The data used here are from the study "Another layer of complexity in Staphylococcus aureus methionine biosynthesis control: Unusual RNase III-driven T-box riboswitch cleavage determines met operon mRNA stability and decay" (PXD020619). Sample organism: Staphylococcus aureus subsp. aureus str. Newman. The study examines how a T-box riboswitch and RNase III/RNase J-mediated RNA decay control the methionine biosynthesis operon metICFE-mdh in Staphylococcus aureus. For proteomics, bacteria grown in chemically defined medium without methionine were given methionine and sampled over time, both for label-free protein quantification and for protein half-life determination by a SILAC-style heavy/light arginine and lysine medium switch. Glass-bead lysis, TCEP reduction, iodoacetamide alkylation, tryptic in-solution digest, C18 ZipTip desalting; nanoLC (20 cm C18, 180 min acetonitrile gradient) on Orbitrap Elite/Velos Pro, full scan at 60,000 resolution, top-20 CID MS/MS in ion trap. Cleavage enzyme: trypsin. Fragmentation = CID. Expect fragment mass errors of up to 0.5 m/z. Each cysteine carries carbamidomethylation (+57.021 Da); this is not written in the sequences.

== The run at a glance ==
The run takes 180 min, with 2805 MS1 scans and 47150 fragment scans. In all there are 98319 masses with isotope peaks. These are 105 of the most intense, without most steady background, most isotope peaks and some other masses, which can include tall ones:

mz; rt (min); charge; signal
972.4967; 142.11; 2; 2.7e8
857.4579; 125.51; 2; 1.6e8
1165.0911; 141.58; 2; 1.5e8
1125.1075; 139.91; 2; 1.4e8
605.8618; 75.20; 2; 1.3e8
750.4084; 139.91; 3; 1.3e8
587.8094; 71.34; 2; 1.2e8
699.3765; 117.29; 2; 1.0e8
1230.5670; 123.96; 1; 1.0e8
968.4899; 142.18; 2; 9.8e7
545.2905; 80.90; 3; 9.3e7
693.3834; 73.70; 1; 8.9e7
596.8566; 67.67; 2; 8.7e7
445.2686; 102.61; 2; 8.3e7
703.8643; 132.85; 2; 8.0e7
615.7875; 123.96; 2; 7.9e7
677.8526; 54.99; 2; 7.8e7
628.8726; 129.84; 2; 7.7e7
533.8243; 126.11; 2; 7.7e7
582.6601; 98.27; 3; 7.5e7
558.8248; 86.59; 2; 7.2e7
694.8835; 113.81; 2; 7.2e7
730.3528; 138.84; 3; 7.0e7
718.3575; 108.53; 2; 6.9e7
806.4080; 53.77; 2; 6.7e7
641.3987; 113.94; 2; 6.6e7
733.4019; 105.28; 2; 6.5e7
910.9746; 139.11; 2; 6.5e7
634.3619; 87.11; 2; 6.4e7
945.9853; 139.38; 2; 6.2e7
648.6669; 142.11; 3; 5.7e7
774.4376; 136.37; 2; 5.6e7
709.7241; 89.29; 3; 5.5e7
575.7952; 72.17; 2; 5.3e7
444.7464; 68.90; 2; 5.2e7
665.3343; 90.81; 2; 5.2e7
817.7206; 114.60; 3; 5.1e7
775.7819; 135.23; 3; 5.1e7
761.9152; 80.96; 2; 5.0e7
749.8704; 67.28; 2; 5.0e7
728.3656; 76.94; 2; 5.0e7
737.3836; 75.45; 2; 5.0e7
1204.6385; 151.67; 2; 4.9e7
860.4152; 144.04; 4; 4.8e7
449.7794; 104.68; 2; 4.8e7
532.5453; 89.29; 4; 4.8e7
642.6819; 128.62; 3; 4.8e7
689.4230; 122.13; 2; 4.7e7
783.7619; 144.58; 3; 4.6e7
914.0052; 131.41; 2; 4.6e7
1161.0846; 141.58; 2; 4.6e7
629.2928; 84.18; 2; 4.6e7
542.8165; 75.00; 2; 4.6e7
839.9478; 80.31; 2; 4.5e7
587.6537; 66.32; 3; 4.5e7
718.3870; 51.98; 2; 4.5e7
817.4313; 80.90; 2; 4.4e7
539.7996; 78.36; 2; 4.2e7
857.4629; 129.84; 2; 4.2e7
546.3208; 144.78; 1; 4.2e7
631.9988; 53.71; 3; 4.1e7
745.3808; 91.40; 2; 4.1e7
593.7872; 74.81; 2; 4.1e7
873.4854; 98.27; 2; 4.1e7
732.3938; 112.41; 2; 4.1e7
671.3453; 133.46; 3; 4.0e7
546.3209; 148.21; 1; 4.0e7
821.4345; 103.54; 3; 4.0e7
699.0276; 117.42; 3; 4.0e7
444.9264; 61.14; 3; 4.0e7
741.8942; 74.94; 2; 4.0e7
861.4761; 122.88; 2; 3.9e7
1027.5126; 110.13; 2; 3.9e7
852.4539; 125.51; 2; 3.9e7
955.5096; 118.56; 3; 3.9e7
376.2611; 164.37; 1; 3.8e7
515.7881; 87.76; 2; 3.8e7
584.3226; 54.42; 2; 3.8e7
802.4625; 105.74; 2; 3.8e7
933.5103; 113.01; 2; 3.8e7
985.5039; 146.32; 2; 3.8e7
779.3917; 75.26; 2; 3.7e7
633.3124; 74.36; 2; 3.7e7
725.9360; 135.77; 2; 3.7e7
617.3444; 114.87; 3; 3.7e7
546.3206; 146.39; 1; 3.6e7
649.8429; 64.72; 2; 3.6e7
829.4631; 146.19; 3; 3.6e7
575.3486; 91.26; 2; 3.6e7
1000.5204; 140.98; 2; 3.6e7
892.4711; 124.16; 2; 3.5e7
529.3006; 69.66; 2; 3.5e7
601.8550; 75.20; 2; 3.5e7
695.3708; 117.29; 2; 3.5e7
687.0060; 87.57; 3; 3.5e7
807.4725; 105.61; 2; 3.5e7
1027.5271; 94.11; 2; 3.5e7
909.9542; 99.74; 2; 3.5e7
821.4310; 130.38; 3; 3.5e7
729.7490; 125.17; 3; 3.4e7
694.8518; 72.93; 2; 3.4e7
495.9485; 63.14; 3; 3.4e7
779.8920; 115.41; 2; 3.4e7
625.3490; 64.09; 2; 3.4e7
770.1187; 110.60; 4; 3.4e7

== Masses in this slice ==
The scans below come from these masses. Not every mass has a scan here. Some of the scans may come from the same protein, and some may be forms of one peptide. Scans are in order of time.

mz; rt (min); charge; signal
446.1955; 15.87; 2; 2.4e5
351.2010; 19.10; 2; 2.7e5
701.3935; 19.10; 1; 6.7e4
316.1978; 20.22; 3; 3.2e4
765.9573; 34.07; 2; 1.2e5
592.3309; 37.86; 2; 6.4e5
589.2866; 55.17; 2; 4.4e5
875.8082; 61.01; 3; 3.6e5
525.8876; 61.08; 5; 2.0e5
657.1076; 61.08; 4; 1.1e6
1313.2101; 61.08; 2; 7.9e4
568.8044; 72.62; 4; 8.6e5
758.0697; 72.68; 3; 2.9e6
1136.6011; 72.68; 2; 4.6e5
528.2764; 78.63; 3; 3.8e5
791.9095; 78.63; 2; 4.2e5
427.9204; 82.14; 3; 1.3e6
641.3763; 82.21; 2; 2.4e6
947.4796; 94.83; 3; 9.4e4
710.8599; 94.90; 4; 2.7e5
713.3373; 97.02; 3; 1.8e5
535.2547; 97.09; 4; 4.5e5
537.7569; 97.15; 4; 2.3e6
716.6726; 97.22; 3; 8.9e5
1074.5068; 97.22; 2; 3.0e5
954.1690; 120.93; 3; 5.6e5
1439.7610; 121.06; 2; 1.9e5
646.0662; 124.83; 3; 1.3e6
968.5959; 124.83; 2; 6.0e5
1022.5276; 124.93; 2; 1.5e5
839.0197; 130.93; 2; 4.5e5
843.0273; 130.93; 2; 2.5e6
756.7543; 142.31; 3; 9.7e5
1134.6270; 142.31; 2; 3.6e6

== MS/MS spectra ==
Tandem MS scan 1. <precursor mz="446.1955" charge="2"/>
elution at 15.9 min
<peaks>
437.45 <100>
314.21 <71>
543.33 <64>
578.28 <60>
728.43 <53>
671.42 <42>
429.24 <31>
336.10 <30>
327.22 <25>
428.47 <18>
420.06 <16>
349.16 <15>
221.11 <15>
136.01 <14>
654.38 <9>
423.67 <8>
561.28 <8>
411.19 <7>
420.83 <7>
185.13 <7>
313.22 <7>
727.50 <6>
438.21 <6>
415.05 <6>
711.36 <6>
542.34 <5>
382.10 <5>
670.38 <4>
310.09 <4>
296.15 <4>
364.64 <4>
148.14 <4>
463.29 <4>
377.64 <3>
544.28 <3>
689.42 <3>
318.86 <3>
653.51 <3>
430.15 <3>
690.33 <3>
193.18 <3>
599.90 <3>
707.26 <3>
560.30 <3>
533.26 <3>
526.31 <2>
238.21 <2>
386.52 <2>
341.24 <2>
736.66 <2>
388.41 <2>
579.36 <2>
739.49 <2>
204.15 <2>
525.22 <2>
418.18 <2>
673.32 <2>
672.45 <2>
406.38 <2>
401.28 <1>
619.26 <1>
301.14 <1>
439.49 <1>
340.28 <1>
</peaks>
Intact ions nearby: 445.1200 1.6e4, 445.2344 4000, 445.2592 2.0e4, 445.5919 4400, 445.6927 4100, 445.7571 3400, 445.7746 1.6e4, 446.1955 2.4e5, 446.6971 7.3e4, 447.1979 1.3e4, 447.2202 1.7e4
Ranked matches:
  YGQNDER(+10.01) 0.99
Source protein: Small ribosomal subunit protein uS8 (rpsH, A6QJ78)
Assigned peaks:
185.13	y1
193.18	a2
221.11	b2
296.15	y2-H2O
314.21	y2
327.22	y5-H2O^2
336.10	y5^2
349.16	b3
411.19	y3-H2O
429.24	y3
430.15	y3 iso1
437.45	p-H2O^2
463.29	b4
526.31	y4-NH3
543.33	y4
544.28	y4 iso1
560.30	b5-H2O
561.28	b5-NH3
578.28	b5
579.36	b5 iso1
654.38	y5-NH3
671.42	y5
672.45	y5 iso1
707.26	b6
711.36	y6-NH3
728.43	y6

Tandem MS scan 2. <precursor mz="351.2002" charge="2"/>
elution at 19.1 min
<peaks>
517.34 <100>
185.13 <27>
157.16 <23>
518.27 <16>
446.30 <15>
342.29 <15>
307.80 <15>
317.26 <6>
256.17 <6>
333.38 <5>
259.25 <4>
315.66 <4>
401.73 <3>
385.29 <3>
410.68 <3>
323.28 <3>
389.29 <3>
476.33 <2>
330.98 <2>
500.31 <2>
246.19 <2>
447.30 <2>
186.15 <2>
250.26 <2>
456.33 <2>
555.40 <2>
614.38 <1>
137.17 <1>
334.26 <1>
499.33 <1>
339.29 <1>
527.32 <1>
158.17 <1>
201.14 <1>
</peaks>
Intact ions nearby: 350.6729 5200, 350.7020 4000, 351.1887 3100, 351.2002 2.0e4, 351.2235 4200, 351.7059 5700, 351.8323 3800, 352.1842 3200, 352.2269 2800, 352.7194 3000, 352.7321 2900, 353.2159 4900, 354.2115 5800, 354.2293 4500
Ranked matches:
  ALAEAAR 0.99
Source protein: Large ribosomal subunit protein uL18 (rplR, A6QJ76)
Assigned peaks:
157.16	a2 or y1-H2O
185.13	b2
256.17	b3
259.25	y5^2
315.66	y6^2
317.26	y3
342.29	p-H2O^2
385.29	b4
446.30	y4
447.30	y4 iso1
456.33	b5
517.34	y5
518.27	y5 iso1

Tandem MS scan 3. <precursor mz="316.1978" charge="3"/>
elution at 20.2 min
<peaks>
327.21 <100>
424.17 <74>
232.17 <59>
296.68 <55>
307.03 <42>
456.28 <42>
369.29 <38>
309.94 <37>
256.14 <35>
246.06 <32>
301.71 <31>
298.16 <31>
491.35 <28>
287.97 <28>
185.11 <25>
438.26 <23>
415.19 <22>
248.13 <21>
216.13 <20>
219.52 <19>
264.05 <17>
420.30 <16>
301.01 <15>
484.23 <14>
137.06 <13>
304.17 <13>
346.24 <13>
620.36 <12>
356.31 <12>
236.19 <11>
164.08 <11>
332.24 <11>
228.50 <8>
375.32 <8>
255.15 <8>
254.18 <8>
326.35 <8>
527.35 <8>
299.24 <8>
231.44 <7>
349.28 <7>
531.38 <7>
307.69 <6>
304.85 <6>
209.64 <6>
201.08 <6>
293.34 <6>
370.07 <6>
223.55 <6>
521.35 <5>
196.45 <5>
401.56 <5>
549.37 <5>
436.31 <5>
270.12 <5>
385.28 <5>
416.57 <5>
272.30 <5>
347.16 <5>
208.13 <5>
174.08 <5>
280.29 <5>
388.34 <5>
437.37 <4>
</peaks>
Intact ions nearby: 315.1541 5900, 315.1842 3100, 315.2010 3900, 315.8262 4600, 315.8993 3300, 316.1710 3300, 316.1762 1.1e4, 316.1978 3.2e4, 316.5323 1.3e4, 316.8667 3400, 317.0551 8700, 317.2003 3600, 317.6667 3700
Ranked matches:
  VK(+8.01)ALAEAAR(+10.01) 0.99
Source protein: Large ribosomal subunit protein uL18 (rplR, A6QJ76)
Assigned peaks:
164.08	y3^2
185.11	y1
228.50	y4^2
236.19	b2
246.06	b5^2
256.14	y2
264.05	y5^2
301.71	b6-H2O^2
327.21	y3
346.24	b7^2
356.31	y7^2
420.30	b4
424.17	y8^2
438.26	y4-H2O
456.28	y4
491.35	b5
527.35	y5
620.36	b6

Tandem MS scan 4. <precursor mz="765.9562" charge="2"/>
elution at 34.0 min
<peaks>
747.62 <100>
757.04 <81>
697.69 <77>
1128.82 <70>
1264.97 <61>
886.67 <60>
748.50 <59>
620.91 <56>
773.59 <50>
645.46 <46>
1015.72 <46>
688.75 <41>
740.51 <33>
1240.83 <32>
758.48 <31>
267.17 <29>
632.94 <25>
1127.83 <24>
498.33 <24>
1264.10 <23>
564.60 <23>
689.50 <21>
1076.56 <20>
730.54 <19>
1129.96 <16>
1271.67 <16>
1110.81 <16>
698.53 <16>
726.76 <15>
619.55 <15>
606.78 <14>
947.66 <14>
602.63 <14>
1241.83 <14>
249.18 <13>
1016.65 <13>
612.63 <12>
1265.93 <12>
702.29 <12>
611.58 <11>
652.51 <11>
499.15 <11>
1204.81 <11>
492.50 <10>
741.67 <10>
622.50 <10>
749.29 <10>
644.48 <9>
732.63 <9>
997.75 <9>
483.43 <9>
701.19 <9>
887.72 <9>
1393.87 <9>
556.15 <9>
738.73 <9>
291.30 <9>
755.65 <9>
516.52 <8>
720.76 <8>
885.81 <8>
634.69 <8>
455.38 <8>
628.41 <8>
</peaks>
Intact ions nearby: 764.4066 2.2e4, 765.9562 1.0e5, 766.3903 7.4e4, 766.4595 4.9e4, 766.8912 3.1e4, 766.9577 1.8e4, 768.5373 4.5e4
Ranked matches:
  HEK(+8.01)LELPASNIK(+8.01)K(+8.01) 0.99
Source protein: Small ribosomal subunit protein uS8 (rpsH, A6QJ78)
Assigned peaks:
249.18	b2-H2O
267.17	b2
291.30	y2
498.33	b4-H2O
516.52	b4
564.60	b10^2
620.91	b11^2
628.41	b5-NH3
632.94	y11^2
645.46	b5
697.69	y12^2
730.54	a6
740.51	b6-H2O
741.67	b6-H2O iso1
757.04	p-H2O^2
758.48	b6
773.59	y7
886.67	y8
887.72	y8 iso1
997.75	y9-H2O
1015.72	y9
1016.65	y9 iso1
1110.81	y10-H2O
1127.83	b10
1128.82	y10
1129.96	y10 iso1
1240.83	b11
1241.83	b11 iso1
1264.97	y11
1265.93	y11 iso1
1393.87	y12

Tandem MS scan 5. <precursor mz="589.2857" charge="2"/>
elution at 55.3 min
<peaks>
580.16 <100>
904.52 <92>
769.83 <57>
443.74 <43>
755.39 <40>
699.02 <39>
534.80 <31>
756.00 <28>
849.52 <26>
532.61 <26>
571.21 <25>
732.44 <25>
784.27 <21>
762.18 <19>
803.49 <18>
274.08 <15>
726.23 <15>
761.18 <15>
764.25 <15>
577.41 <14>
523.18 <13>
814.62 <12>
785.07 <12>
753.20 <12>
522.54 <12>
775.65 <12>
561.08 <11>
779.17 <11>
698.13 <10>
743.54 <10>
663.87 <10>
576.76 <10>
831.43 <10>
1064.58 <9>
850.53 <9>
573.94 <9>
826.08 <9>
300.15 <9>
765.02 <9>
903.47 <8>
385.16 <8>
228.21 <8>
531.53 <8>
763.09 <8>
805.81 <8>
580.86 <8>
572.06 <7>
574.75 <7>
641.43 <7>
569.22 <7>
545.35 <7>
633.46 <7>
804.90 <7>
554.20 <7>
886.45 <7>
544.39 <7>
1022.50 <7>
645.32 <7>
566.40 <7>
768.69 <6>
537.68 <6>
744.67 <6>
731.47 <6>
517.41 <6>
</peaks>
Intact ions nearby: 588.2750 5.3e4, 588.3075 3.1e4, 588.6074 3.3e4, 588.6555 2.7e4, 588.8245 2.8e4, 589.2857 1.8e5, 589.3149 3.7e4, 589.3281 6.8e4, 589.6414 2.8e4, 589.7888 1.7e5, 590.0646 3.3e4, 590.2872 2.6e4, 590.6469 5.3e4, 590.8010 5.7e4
Ranked matches:
  ICTAYELDGK(+8.01) 0.98
Source protein: Adenylosuccinate synthetase (purA, P65884)
Assigned peaks:
274.08	b2
443.74	y8-H2O^2
569.22	y5
580.16	p-H2O^2
732.44	y6
803.49	y7
886.45	y8-H2O
904.52	y8
1064.58	y9

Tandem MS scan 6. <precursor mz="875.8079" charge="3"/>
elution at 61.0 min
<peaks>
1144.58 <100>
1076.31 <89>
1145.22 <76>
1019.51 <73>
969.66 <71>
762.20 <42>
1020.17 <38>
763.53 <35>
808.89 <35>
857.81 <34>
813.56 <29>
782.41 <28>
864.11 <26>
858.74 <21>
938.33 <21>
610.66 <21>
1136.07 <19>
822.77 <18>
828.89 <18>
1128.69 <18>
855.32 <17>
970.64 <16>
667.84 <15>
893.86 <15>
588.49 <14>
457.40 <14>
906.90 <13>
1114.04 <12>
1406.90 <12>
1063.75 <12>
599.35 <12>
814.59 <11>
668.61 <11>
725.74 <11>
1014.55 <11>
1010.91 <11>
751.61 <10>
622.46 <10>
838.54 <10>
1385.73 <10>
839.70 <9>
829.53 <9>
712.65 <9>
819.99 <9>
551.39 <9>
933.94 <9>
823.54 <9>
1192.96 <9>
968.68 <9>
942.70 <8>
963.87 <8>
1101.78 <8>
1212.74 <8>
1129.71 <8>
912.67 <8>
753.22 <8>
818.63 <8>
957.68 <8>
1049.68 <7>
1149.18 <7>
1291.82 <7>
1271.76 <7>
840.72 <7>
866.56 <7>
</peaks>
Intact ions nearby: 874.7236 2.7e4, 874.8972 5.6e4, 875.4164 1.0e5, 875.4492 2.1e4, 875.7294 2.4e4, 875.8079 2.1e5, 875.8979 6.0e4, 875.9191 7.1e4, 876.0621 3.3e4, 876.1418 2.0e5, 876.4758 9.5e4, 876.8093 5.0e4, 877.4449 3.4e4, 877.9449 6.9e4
Ranked matches:
  SNK(+8.01)HIYAQIIDDNK(+8.01)GVTLAQASSK(+8.01) 0.99
Source protein: Large ribosomal subunit protein uL18 (rplR, A6QJ76)
Assigned peaks:
588.49	b5
599.35	y6
610.66	y12^2
667.84	y13^2
712.65	y7
725.74	y14^2
751.61	b6
763.53	y21^3
782.41	y15^2
808.89	y22^3
813.56	y8
814.59	y8 iso1
838.54	y16^2
857.81	b15^2
912.67	y9
938.33	y18^2
957.68	b17^2
969.66	y10
970.64	y10 iso1
1019.51	y19^2
1049.68	b19^2
1063.75	b9
1076.31	y20^2
1114.04	b20^2
1144.58	y21^2
1149.18	b21^2
1192.96	b22^2
1212.74	y22^2
1291.82	b11
1406.90	b12

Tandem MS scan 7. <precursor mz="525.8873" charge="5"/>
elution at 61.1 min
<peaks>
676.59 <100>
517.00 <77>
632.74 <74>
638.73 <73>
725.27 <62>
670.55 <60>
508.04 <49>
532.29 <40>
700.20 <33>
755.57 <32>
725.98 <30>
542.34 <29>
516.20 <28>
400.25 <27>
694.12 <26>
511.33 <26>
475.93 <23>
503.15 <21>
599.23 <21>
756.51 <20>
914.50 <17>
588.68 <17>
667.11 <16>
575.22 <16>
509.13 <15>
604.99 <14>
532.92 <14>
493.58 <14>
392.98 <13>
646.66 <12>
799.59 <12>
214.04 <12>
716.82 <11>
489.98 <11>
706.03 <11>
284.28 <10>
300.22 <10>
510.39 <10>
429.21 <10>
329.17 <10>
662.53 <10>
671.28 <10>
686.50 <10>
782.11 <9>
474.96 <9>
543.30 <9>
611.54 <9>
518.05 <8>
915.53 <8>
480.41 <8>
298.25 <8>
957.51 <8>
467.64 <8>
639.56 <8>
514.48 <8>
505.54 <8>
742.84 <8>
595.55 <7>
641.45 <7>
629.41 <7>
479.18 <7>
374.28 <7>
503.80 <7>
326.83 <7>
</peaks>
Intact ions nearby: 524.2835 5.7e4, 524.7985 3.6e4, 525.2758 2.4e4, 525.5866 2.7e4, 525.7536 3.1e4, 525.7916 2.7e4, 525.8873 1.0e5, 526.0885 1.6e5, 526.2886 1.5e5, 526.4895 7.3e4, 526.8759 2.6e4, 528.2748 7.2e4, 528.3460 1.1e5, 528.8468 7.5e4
Same neutral mass as scan 6, in a different charge state and at about the same time. Recurring here: that scan's b17^2, y6, y14^2 and y15^2.
Ranked matches:
  SNK(+8.01)HIYAQIIDDNK(+8.01)GVTLAQASSK(+8.01) 0.99
Source protein: Large ribosomal subunit protein uL18 (rplR, A6QJ76)
Assigned peaks:
300.22	y6^2
329.17	y3
400.25	y4
475.93	b8^2
508.04	b13^3
510.39	y5-H2O
511.33	y5-NH3
532.29	b9^2
599.23	y6
638.73	b17^3
646.66	b11^2
676.59	b18^3
700.20	b19^3
725.27	y14^2
742.84	b20^3
782.11	y15^2
957.51	b17^2

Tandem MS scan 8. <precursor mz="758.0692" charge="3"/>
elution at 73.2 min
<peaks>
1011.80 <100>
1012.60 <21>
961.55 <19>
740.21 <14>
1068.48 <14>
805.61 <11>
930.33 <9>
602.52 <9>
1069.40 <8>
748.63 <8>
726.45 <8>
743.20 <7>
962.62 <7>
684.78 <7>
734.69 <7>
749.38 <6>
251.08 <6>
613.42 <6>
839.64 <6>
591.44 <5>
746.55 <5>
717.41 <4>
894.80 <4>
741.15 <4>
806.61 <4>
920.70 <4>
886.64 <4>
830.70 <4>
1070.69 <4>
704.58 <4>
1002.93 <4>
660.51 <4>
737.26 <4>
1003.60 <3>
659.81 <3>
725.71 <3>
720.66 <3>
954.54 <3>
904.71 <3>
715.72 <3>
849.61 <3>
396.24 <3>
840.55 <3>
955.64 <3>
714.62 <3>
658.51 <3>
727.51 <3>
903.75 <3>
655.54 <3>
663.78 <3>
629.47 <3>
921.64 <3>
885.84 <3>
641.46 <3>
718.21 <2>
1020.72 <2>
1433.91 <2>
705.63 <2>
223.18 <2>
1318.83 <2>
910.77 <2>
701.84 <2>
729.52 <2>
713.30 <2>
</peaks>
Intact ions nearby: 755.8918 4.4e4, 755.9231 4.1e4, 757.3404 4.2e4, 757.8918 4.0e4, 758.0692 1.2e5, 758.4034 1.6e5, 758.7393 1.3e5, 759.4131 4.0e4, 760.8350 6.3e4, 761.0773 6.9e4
Ranked matches:
  HIYAQIIDDNKGVTLAQASSK 0.99
Source protein: Large ribosomal subunit protein uL18 (rplR, A6QJ76)
Assigned peaks:
223.18	a2
251.08	b2
591.44	y6
602.52	y12^2
613.42	b5
704.58	y7
717.41	y14^2
726.45	b6
727.51	b6 iso1
734.69	b13^2
805.61	y8
806.61	y8 iso1
830.70	y16^2
839.64	b7
840.55	b7 iso1
894.80	y17^2
904.71	y9
930.33	y18^2
954.54	b8
961.55	y10
962.62	y10 iso1
1011.80	y19^2
1068.48	y20^2
1318.83	y13
1433.91	y14

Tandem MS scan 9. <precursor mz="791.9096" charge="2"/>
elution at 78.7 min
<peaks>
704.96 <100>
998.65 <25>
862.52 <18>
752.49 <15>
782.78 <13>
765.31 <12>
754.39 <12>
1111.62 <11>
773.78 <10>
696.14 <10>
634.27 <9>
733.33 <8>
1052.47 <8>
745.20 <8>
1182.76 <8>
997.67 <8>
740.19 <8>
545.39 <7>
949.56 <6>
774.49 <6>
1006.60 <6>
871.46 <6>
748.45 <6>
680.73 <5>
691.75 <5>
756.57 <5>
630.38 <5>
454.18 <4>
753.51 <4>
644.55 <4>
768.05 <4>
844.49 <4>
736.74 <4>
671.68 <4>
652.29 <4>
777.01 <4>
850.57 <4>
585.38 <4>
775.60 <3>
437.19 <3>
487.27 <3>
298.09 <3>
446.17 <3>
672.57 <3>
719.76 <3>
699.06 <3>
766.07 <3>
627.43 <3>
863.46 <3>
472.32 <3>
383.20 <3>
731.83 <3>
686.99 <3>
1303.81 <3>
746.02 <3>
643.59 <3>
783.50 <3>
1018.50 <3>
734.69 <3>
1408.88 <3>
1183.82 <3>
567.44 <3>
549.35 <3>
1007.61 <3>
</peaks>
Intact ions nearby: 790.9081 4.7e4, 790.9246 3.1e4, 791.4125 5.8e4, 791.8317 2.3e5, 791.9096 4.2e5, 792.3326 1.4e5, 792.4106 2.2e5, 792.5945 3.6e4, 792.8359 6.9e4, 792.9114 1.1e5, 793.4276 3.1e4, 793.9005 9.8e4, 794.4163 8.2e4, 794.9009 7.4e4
Ranked matches:
  SSPEAIK(+8.01)EVFNMSK(+8.01) 0.99
Source protein: Conserved virulence factor B (cvfB, Q99U93)
Assigned peaks:
383.20	b4-H2O
454.18	b5-H2O
472.32	b5
487.27	y4
567.44	b6-H2O
585.38	b6
634.27	y5
696.14	y12-H2O^2
704.96	y12^2
733.33	y6
748.45	y13^2
782.78	p-H2O^2
844.49	y7-H2O
850.57	b8
862.52	y7
863.46	y7 iso1
949.56	b9
998.65	y8
1111.62	y9
1408.88	y12

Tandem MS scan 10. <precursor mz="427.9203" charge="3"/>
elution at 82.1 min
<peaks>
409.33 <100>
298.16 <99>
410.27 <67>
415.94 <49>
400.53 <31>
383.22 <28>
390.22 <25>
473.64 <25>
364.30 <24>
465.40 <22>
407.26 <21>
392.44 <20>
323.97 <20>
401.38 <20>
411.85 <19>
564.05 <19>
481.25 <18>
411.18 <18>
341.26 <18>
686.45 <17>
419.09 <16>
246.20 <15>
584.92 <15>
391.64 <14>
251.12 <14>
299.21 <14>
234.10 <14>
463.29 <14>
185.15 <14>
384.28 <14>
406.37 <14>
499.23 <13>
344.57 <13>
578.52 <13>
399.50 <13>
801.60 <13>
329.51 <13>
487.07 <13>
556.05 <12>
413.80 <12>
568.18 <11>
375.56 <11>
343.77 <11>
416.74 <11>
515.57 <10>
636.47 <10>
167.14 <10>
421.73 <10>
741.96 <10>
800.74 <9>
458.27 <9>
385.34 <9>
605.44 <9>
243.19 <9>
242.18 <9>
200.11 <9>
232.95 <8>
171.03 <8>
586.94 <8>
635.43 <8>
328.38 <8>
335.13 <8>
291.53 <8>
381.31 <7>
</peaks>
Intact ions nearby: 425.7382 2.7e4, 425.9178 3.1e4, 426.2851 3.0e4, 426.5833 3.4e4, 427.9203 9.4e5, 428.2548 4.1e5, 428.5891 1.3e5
Ranked matches:
  LHLVPSGIFYK(+8.01) 0.99
Source protein: Adenylosuccinate synthetase (purA, P65884)
Assigned peaks:
251.12	b2
364.30	b3
400.53	b8-H2O^2
409.33	b8^2
463.29	b4
465.40	y3
578.52	y4
584.92	y10^2
635.43	y5

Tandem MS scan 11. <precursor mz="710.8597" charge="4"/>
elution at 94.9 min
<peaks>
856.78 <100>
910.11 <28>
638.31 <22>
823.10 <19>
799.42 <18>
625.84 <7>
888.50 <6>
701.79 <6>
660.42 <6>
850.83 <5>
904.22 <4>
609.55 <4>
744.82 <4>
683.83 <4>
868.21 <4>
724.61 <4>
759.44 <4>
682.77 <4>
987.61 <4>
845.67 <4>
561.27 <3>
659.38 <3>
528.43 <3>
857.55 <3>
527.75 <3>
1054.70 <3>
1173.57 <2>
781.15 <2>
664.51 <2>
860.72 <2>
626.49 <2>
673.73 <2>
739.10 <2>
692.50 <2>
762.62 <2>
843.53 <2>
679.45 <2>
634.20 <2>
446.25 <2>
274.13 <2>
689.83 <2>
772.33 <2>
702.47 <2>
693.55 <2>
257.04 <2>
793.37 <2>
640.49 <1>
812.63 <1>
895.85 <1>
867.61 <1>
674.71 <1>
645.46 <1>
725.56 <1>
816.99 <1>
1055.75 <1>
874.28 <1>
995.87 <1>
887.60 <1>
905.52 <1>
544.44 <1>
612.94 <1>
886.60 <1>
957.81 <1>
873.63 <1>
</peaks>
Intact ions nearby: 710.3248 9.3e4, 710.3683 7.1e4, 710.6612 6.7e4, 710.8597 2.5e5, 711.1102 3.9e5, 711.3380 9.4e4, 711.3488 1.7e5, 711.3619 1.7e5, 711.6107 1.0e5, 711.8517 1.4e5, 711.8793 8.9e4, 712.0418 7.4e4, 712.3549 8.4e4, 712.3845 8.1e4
Ranked matches:
  ICTAYELDGKEITEYPANLDQLKR 0.99
Source protein: Adenylosuccinate synthetase (purA, P65884)
Assigned peaks:
625.84	y16^3
659.38	y5
724.61	y12^2
744.82	y19^3
781.15	y13^2
799.42	y20^3
823.10	y21^3
845.67	y14^2
856.78	y22^3
1054.70	y9
1055.75	y9 iso1

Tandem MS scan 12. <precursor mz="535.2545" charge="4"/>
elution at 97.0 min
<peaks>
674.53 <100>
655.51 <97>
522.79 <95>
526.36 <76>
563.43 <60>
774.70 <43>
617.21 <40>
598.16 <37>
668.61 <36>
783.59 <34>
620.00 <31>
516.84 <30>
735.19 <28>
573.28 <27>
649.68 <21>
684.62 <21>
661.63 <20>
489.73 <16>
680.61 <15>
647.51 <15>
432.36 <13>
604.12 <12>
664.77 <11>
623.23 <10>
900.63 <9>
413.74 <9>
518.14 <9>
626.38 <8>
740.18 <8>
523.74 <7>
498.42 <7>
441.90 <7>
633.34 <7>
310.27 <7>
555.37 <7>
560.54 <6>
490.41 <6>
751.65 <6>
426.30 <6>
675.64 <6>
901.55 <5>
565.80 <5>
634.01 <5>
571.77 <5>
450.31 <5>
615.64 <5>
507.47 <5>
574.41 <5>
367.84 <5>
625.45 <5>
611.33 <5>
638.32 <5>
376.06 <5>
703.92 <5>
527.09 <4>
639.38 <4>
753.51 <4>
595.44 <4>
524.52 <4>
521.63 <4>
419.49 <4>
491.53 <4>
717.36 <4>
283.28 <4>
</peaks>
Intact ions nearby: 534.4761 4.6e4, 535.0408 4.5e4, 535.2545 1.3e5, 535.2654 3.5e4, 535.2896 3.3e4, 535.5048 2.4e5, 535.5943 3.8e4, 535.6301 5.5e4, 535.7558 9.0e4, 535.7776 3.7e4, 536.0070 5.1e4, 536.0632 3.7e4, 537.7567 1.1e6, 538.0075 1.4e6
Ranked matches:
  VGDGPFPTELFDEDGHHIR 0.99
Source protein: Adenylosuccinate synthetase (purA, P65884)
Assigned peaks:
413.74	y10^3
426.30	b5
432.36	y7^2
489.73	y8^2
522.79	y13^3
563.43	y9^2
573.28	b6
574.41	b6 iso1
604.12	y15^3
620.00	y10^2
623.23	y16^3
661.63	y17^3
680.61	y18^3
684.62	y11^2
717.36	y6-NH3
735.19	y12^2
783.59	y13^2
900.63	b9
901.55	b9 iso1

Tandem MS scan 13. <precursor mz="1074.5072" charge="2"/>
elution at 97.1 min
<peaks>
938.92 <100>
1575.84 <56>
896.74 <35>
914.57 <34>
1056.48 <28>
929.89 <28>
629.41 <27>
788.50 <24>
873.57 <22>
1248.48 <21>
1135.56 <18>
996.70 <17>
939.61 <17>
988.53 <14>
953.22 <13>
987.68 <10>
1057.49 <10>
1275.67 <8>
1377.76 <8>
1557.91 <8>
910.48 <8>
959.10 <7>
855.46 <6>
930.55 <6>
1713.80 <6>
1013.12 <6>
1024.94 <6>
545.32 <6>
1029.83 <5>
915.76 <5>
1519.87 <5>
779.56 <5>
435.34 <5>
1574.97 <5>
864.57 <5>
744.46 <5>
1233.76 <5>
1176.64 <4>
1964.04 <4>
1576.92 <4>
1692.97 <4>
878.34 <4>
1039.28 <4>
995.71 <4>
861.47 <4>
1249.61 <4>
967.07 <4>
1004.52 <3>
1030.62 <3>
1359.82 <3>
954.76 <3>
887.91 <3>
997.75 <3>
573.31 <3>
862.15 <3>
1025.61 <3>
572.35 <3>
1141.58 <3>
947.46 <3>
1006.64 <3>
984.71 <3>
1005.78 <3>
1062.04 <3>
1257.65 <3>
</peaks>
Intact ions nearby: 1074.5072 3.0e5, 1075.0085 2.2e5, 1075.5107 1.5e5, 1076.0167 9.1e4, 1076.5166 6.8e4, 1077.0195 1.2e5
Ranked matches:
  VGDGPFPTELFDEDGHHIR(+10.01) 0.99
Source protein: Adenylosuccinate synthetase (purA, P65884)
Assigned peaks:
435.34	y3
545.32	a6
572.35	y4
573.31	b6
629.41	y5
744.46	y6
788.50	y13^2
855.46	y7-H2O
862.15	y14^2
873.57	y7
910.48	y15^2
938.92	y16^2
987.68	y17-H2O^2
988.53	y8
996.70	y17^2
1024.94	y18^2
1135.56	y9
1248.48	y10
1249.61	y10 iso1
1257.65	b12-H2O
1275.67	b12
1359.82	y11-H2O
1377.76	y11
1519.87	b14
1557.91	y13-H2O
1575.84	y13
1576.92	y13 iso1
1713.80	b16
1964.04	b18

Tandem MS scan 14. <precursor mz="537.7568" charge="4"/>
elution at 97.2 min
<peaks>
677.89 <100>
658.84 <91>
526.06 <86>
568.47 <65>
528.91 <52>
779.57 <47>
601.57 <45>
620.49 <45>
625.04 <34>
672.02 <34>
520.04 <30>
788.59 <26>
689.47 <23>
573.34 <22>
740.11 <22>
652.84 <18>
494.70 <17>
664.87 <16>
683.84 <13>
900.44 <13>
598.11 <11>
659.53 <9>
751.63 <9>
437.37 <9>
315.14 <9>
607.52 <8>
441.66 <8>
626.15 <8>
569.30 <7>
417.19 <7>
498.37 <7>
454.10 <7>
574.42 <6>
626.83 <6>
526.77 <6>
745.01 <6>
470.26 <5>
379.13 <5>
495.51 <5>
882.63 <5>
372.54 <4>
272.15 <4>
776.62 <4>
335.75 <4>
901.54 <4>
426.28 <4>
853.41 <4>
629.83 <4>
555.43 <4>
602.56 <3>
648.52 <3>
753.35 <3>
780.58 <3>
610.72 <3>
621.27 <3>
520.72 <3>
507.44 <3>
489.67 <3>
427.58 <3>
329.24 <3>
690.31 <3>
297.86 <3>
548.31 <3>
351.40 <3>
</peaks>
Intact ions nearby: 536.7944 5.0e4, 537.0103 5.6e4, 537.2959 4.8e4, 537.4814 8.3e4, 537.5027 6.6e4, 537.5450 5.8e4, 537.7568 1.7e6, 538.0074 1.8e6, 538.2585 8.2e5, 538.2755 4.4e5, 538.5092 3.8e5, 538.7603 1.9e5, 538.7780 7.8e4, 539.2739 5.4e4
Against scan 12, the neutral mass is about 10.01 Da heavier. Shared peaks include that scan's b5, b6 and b9. Shifted by that mass, divided by the ion's charge: scan 12's y7^2 to 437.37, y8^2 to 494.70, y9^2 to 568.47, y10^2 to 625.04, y11^2 to 689.47.
Ranked matches:
  VGDGPFPTELFDEDGHHIR(+10.01) 0.99
Source protein: Adenylosuccinate synthetase (purA, P65884)
Assigned peaks:
272.15	b3
315.14	y5^2
329.24	b4
426.28	b5
437.37	y7^2
494.70	y8^2
526.06	y13^3
568.47	y9^2
573.34	b6
574.42	b6 iso1
607.52	y15^3
625.04	y10^2
664.87	y17^3
683.84	y18^3
689.47	y11^2
740.11	y12^2
753.35	b8-H2O
788.59	y13^2
900.44	b9
901.54	b9 iso1

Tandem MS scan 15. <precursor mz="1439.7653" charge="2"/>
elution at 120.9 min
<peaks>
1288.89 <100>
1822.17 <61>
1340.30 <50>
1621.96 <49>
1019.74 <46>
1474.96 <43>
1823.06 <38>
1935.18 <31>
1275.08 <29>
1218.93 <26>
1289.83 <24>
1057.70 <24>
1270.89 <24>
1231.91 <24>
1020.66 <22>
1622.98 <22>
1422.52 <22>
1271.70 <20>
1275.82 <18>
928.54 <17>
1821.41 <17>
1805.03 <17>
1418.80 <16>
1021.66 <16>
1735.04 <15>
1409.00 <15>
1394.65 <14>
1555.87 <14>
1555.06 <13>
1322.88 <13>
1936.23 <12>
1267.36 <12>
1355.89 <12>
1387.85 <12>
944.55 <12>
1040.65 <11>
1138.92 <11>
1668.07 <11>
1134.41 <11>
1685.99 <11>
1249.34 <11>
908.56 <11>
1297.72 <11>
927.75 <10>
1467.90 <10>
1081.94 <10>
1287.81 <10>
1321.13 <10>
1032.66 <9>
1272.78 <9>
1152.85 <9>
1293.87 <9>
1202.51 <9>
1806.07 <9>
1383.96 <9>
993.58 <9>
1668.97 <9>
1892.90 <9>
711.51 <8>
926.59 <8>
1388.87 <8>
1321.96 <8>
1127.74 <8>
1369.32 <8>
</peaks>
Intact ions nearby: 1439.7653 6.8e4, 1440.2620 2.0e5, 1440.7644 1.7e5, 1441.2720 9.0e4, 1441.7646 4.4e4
Ranked matches:
  ISELCNVQISIFSVGPDR(+10.01)EQTNLLK(+8.01) 0.99
Source protein: Adenylosuccinate synthetase (purA, P65884)
Assigned peaks:
926.59	b8-H2O
944.55	b8
1019.74	y8
1020.66	y8 iso1
1040.65	b9-NH3
1057.70	b9
1081.94	y19^2
1127.74	b10-NH3
1138.92	y20^2
1218.93	y21^2
1231.91	y10
1288.89	y11
1289.83	y11 iso1
1387.85	y12 or b12-NH3
1474.96	y13
1621.96	y14
1622.98	y14 iso1
1735.04	y15
1822.17	y16
1823.06	y16 iso1
1935.18	y17
1936.23	y17 iso1

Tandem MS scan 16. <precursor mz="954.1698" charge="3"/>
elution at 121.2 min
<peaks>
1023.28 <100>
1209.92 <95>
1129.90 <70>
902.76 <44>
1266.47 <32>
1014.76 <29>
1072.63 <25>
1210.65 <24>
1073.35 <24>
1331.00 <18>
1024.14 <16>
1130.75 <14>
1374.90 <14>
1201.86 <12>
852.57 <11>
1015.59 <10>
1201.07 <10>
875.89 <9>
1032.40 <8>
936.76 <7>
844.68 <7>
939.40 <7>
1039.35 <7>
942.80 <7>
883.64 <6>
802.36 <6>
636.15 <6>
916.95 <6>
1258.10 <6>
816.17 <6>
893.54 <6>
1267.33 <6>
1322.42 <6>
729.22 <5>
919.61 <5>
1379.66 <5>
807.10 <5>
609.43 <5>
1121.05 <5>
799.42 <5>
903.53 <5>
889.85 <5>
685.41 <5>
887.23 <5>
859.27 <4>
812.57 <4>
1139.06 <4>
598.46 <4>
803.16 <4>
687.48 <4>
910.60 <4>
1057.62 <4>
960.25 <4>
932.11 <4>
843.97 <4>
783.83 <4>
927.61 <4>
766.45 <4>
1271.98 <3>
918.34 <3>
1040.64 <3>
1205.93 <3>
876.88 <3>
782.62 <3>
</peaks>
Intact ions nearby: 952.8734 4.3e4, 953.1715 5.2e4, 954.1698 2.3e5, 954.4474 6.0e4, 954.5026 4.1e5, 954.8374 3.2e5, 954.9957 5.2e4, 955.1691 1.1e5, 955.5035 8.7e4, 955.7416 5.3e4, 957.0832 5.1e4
Against scan 15, the neutral mass is about 18.03 Da lighter. The peaks in common include that scan's b9. Shifted by that mass, divided by the ion's charge: scan 15's y19^2 to 1072.63, y20^2 to 1129.90, y21^2 to 1209.92.
Ranked matches:
  ISELCNVQISIFSVGPDREQTNLLK 0.99
Source protein: Adenylosuccinate synthetase (purA, P65884)
Assigned peaks:
685.41	y12^2
902.76	y16^2
1023.28	y18^2
1057.62	b9
1072.63	y19^2
1073.35	b19^2
1129.90	y20^2
1201.07	y21-NH3^2 or y21-H2O^2
1209.92	y21^2
1266.47	y22^2
1331.00	y23^2

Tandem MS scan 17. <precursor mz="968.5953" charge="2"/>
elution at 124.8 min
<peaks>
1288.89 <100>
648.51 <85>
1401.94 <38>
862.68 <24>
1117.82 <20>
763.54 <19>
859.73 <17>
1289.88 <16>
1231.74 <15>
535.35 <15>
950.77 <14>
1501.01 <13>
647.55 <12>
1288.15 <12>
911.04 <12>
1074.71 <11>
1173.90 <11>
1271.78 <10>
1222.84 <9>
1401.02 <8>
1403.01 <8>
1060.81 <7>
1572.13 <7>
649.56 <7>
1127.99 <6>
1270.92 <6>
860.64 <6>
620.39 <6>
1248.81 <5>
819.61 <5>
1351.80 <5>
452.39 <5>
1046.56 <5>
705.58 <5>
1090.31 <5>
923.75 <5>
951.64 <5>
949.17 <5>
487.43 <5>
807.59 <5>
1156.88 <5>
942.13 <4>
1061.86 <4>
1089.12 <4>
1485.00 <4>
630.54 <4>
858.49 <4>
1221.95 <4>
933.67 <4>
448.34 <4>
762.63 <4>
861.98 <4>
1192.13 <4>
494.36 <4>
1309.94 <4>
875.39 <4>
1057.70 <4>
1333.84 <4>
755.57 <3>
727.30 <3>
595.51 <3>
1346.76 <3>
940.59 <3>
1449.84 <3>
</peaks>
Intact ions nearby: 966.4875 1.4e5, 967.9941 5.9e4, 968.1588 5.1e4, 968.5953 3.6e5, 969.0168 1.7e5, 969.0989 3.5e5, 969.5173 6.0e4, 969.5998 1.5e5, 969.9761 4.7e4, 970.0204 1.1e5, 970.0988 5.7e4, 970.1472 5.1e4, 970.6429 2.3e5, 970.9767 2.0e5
Ranked matches:
  DK(+8.01)LAVIGNGVVVDPVALLK(+8.01) 0.99
Source protein: Adenylosuccinate synthetase (purA, P65884)
Assigned peaks:
452.39	y4
535.35	b5
648.51	y6 or b6
705.58	b7
763.54	y7
819.61	b8
858.49	b9-H2O
862.68	y8
911.04	y18^2
1057.70	b11-NH3
1060.81	y10
1061.86	y10 iso1
1074.71	b11
1117.82	y11
1156.88	b12-NH3
1173.90	b12
1231.74	y12
1271.78	b13-NH3
1288.89	y13
1289.88	y13 iso1
1401.94	y14
1403.01	y14 iso1
1485.00	b15
1501.01	y15
1572.13	y16

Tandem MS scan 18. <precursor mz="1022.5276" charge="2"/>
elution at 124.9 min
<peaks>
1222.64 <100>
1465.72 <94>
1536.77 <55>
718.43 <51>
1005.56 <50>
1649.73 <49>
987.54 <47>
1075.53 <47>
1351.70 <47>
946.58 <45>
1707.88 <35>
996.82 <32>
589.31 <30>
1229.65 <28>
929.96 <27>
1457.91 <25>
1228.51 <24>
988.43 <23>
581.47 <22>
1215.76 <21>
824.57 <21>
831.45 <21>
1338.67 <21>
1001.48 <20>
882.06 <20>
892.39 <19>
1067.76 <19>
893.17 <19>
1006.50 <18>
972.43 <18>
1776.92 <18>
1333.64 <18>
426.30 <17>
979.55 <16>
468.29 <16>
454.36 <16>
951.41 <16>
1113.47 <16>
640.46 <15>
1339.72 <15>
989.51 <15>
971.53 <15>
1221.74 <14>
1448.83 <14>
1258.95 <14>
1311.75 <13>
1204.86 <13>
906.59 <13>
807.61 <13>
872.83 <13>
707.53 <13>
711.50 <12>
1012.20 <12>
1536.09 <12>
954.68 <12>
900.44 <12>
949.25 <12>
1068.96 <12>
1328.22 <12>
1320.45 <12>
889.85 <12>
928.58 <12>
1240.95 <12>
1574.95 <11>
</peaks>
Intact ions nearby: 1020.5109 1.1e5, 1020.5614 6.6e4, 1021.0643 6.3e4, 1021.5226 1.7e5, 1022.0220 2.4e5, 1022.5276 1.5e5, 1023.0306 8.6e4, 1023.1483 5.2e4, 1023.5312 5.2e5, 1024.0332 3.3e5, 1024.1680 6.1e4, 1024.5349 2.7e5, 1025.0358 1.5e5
Ranked matches:
  ISELCNVQISIFSVGPDR(+10.01) 0.25
Source protein: Adenylosuccinate synthetase (purA, P65884), if the peptide is right
Assigned peaks:
454.36	y4
640.46	y6
900.44	y8
987.54	y9
988.43	y9 iso1
1228.51	y11

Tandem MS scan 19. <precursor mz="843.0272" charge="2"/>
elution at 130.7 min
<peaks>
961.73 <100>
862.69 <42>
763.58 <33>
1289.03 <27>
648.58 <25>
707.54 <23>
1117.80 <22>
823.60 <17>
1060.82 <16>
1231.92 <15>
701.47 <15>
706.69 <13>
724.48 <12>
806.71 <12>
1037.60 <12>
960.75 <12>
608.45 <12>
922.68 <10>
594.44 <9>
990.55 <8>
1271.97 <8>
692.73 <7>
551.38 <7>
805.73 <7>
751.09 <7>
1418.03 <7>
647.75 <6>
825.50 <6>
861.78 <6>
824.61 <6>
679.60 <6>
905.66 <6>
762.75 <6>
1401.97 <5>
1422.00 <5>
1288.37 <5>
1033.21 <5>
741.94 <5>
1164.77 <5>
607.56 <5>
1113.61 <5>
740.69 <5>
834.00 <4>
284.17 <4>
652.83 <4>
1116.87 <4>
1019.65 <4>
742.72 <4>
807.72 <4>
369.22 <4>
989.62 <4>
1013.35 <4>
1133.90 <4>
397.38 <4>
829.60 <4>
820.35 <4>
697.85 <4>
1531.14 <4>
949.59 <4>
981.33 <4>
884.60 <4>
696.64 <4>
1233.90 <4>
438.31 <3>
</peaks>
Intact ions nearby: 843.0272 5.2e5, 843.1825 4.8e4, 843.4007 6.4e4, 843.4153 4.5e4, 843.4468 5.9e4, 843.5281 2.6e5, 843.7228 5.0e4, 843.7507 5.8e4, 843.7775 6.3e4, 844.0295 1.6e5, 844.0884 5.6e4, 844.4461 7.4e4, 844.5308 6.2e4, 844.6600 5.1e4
Compared with scan 17, this peptide measures about 251.14 Da lighter. The peaks in common include scan 17's y7, y8, y10, y11, y12, y13 and y14. Shifted by that mass: scan 17's b5 to 284.17 (b3 here), b11 to 823.60 (b9 here), b12 to 922.68 (b10 here), b15 to 1233.90 (b13 here).
Ranked matches:
  LAVIGNGVVVDPVALLK(+8.01) 0.99
Source protein: Adenylosuccinate synthetase (purA, P65884)
Assigned peaks:
284.17	b3
397.38	b4
551.38	b6-NH3
608.45	b7-NH3
648.58	y6
696.64	a8
701.47	y14^2
707.54	b8-NH3
724.48	b8
751.09	y15^2
763.58	y7
805.73	b9-H2O
806.71	b9-NH3
807.72	b9-NH3 iso1
823.60	b9
824.61	b9 iso1
862.69	y8
905.66	b10-NH3
922.68	b10
961.73	y9
1019.65	b11-H2O
1037.60	b11
1060.82	y10
1116.87	b12-H2O
1117.80	y11
1231.92	y12
1233.90	b13
1289.03	y13
1401.97	y14
1418.03	b15
1531.14	b16

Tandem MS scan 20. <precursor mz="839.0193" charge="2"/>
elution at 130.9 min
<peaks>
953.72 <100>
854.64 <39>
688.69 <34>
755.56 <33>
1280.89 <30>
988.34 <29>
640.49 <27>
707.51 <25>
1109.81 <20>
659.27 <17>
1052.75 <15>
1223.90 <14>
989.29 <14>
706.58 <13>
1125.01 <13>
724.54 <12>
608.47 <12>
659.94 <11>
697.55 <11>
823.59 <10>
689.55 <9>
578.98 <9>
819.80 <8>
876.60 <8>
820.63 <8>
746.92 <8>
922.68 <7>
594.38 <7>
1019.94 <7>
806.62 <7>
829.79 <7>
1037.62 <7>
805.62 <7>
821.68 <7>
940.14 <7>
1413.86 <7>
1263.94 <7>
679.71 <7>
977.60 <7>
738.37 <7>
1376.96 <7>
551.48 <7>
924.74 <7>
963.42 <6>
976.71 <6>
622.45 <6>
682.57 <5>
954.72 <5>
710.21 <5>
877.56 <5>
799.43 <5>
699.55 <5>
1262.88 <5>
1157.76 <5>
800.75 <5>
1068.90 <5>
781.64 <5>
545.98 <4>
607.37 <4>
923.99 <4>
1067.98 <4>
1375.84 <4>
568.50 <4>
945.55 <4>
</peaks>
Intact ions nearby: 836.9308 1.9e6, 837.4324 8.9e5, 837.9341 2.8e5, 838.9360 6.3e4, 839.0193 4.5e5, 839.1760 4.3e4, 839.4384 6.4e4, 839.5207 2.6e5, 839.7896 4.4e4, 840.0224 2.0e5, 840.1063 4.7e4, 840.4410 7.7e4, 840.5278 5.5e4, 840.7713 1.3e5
Compared with scan 19, the neutral mass is about 8.02 Da lighter. Recurring here: that scan's b8, b9, b10 and b11. Moved by the same mass: that scan's y6 to 640.49, y7 to 755.56, y8 to 854.64, y9 to 953.72, y10 to 1052.75.
Ranked matches:
  LAVIGNGVVVDPVALLK 0.99
Source protein: Adenylosuccinate synthetase (purA, P65884)
Assigned peaks:
551.48	b6-NH3
568.50	b6
607.37	b7-H2O
608.47	b7-NH3
622.45	y6-H2O
640.49	y6
688.69	y14-H2O^2
697.55	y14^2
706.58	b8-H2O
707.51	b8-NH3
724.54	b8
755.56	y7
805.62	b9-H2O
806.62	b9-NH3
823.59	b9
854.64	y8
922.68	b10
953.72	y9
954.72	y9 iso1
1037.62	b11
1052.75	y10
1109.81	y11
1223.90	y12
1262.88	y13-H2O
1280.89	y13
1375.84	y14-H2O
1376.96	y14-NH3

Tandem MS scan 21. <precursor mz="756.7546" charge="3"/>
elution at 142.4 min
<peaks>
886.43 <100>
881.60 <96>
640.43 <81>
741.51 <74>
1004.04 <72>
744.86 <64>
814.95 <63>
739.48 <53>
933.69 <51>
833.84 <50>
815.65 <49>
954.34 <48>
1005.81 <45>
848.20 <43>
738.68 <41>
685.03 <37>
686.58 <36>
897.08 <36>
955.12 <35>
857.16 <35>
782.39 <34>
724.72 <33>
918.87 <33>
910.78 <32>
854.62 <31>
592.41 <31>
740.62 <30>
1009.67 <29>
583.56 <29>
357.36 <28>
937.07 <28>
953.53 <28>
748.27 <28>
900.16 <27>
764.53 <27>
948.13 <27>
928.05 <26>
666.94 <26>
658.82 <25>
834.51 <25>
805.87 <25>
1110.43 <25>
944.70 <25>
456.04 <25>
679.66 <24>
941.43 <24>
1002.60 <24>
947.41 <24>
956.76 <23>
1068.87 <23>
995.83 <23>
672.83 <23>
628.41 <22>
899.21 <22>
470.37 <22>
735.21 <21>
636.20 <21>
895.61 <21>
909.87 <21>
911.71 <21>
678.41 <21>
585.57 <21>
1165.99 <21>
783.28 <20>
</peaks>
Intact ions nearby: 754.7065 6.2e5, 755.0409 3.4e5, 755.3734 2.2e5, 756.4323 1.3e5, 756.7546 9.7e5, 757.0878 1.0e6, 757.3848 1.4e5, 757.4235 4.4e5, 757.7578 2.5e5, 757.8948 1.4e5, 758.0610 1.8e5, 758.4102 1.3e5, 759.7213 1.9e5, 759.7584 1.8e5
Ranked matches:
  VSGITDLSINSIDVLTGLDTVK(+8.01) 0.99
Source protein: Adenylosuccinate synthetase (purA, P65884)
Assigned peaks:
357.36	b4
470.37	y4
583.56	y5
640.43	y6
686.58	b7
741.51	y7
764.53	b15^2
814.95	b16^2
834.51	b17-H2O^2
854.62	y8
886.43	b9
900.16	b18^2
953.53	y9
956.76	y18^2

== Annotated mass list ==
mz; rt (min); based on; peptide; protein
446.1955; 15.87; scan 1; YGQNDER(+10.01); rpsH
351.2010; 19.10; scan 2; ALAEAAR; rplR
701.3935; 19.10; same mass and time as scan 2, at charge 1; ALAEAAR; rplR
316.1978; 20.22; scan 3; VK(+8.01)ALAEAAR(+10.01); rplR
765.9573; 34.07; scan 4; HEK(+8.01)LELPASNIK(+8.01)K(+8.01); rpsH
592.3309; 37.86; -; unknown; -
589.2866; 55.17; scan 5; ICTAYELDGK(+8.01); purA
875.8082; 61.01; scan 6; SNK(+8.01)HIYAQIIDDNK(+8.01)GVTLAQASSK(+8.01); rplR
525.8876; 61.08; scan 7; SNK(+8.01)HIYAQIIDDNK(+8.01)GVTLAQASSK(+8.01); rplR
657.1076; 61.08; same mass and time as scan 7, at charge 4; SNK(+8.01)HIYAQIIDDNK(+8.01)GVTLAQASSK(+8.01); rplR
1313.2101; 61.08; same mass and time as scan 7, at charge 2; SNK(+8.01)HIYAQIIDDNK(+8.01)GVTLAQASSK(+8.01); rplR
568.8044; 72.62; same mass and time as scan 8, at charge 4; HIYAQIIDDNKGVTLAQASSK; rplR
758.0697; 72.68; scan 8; HIYAQIIDDNKGVTLAQASSK; rplR
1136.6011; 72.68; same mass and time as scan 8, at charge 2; HIYAQIIDDNKGVTLAQASSK; rplR
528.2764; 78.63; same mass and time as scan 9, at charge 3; SSPEAIK(+8.01)EVFNMSK(+8.01); cvfB
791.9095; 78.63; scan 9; SSPEAIK(+8.01)EVFNMSK(+8.01); cvfB
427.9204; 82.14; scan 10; LHLVPSGIFYK(+8.01); purA
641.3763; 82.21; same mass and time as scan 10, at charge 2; LHLVPSGIFYK(+8.01); purA
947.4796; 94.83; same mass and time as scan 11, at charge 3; ICTAYELDGKEITEYPANLDQLKR; purA
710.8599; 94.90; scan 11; ICTAYELDGKEITEYPANLDQLKR; purA
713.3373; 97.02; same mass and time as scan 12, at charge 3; VGDGPFPTELFDEDGHHIR; purA
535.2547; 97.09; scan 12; VGDGPFPTELFDEDGHHIR; purA
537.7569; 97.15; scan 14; VGDGPFPTELFDEDGHHIR(+10.01); purA
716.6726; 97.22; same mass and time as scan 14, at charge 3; VGDGPFPTELFDEDGHHIR(+10.01); purA
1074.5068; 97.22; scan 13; VGDGPFPTELFDEDGHHIR(+10.01); purA
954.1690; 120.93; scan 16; ISELCNVQISIFSVGPDREQTNLLK; purA
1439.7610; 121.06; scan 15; ISELCNVQISIFSVGPDR(+10.01)EQTNLLK(+8.01); purA
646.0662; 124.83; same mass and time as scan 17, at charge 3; DK(+8.01)LAVIGNGVVVDPVALLK(+8.01); purA
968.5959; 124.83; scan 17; DK(+8.01)LAVIGNGVVVDPVALLK(+8.01); purA
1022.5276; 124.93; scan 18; ISELCNVQISIFSVGPDR(+10.01) (only a guess); purA, if the peptide is right
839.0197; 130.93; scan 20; LAVIGNGVVVDPVALLK; purA
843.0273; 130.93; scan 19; LAVIGNGVVVDPVALLK(+8.01); purA
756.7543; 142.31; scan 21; VSGITDLSINSIDVLTGLDTVK(+8.01); purA
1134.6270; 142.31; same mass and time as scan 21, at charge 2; VSGITDLSINSIDVLTGLDTVK(+8.01); purA

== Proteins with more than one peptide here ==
- Scans 1 and 4: 2 peptides of Small ribosomal subunit protein uS8 (rpsH, A6QJ78). These scans cover residues 22-34 and 66-72 of its 132 residues.
- Scans 2, 3, 6, 7 and 8: 4 peptides of Large ribosomal subunit protein uL18 (rplR, A6QJ76). These scans cover residues 36-59 and 105-113 of its 119 residues.
- Scans 5, 10, 11, 12, 13, 14, 15, 16, 17, 19, 20 and 21: 8 peptides of Adenylosuccinate synthetase (purA, P65884). These scans cover residues 52-81, 272-290, 320-365 and 400-424 of its 427 residues. Scan 18 may belong here too.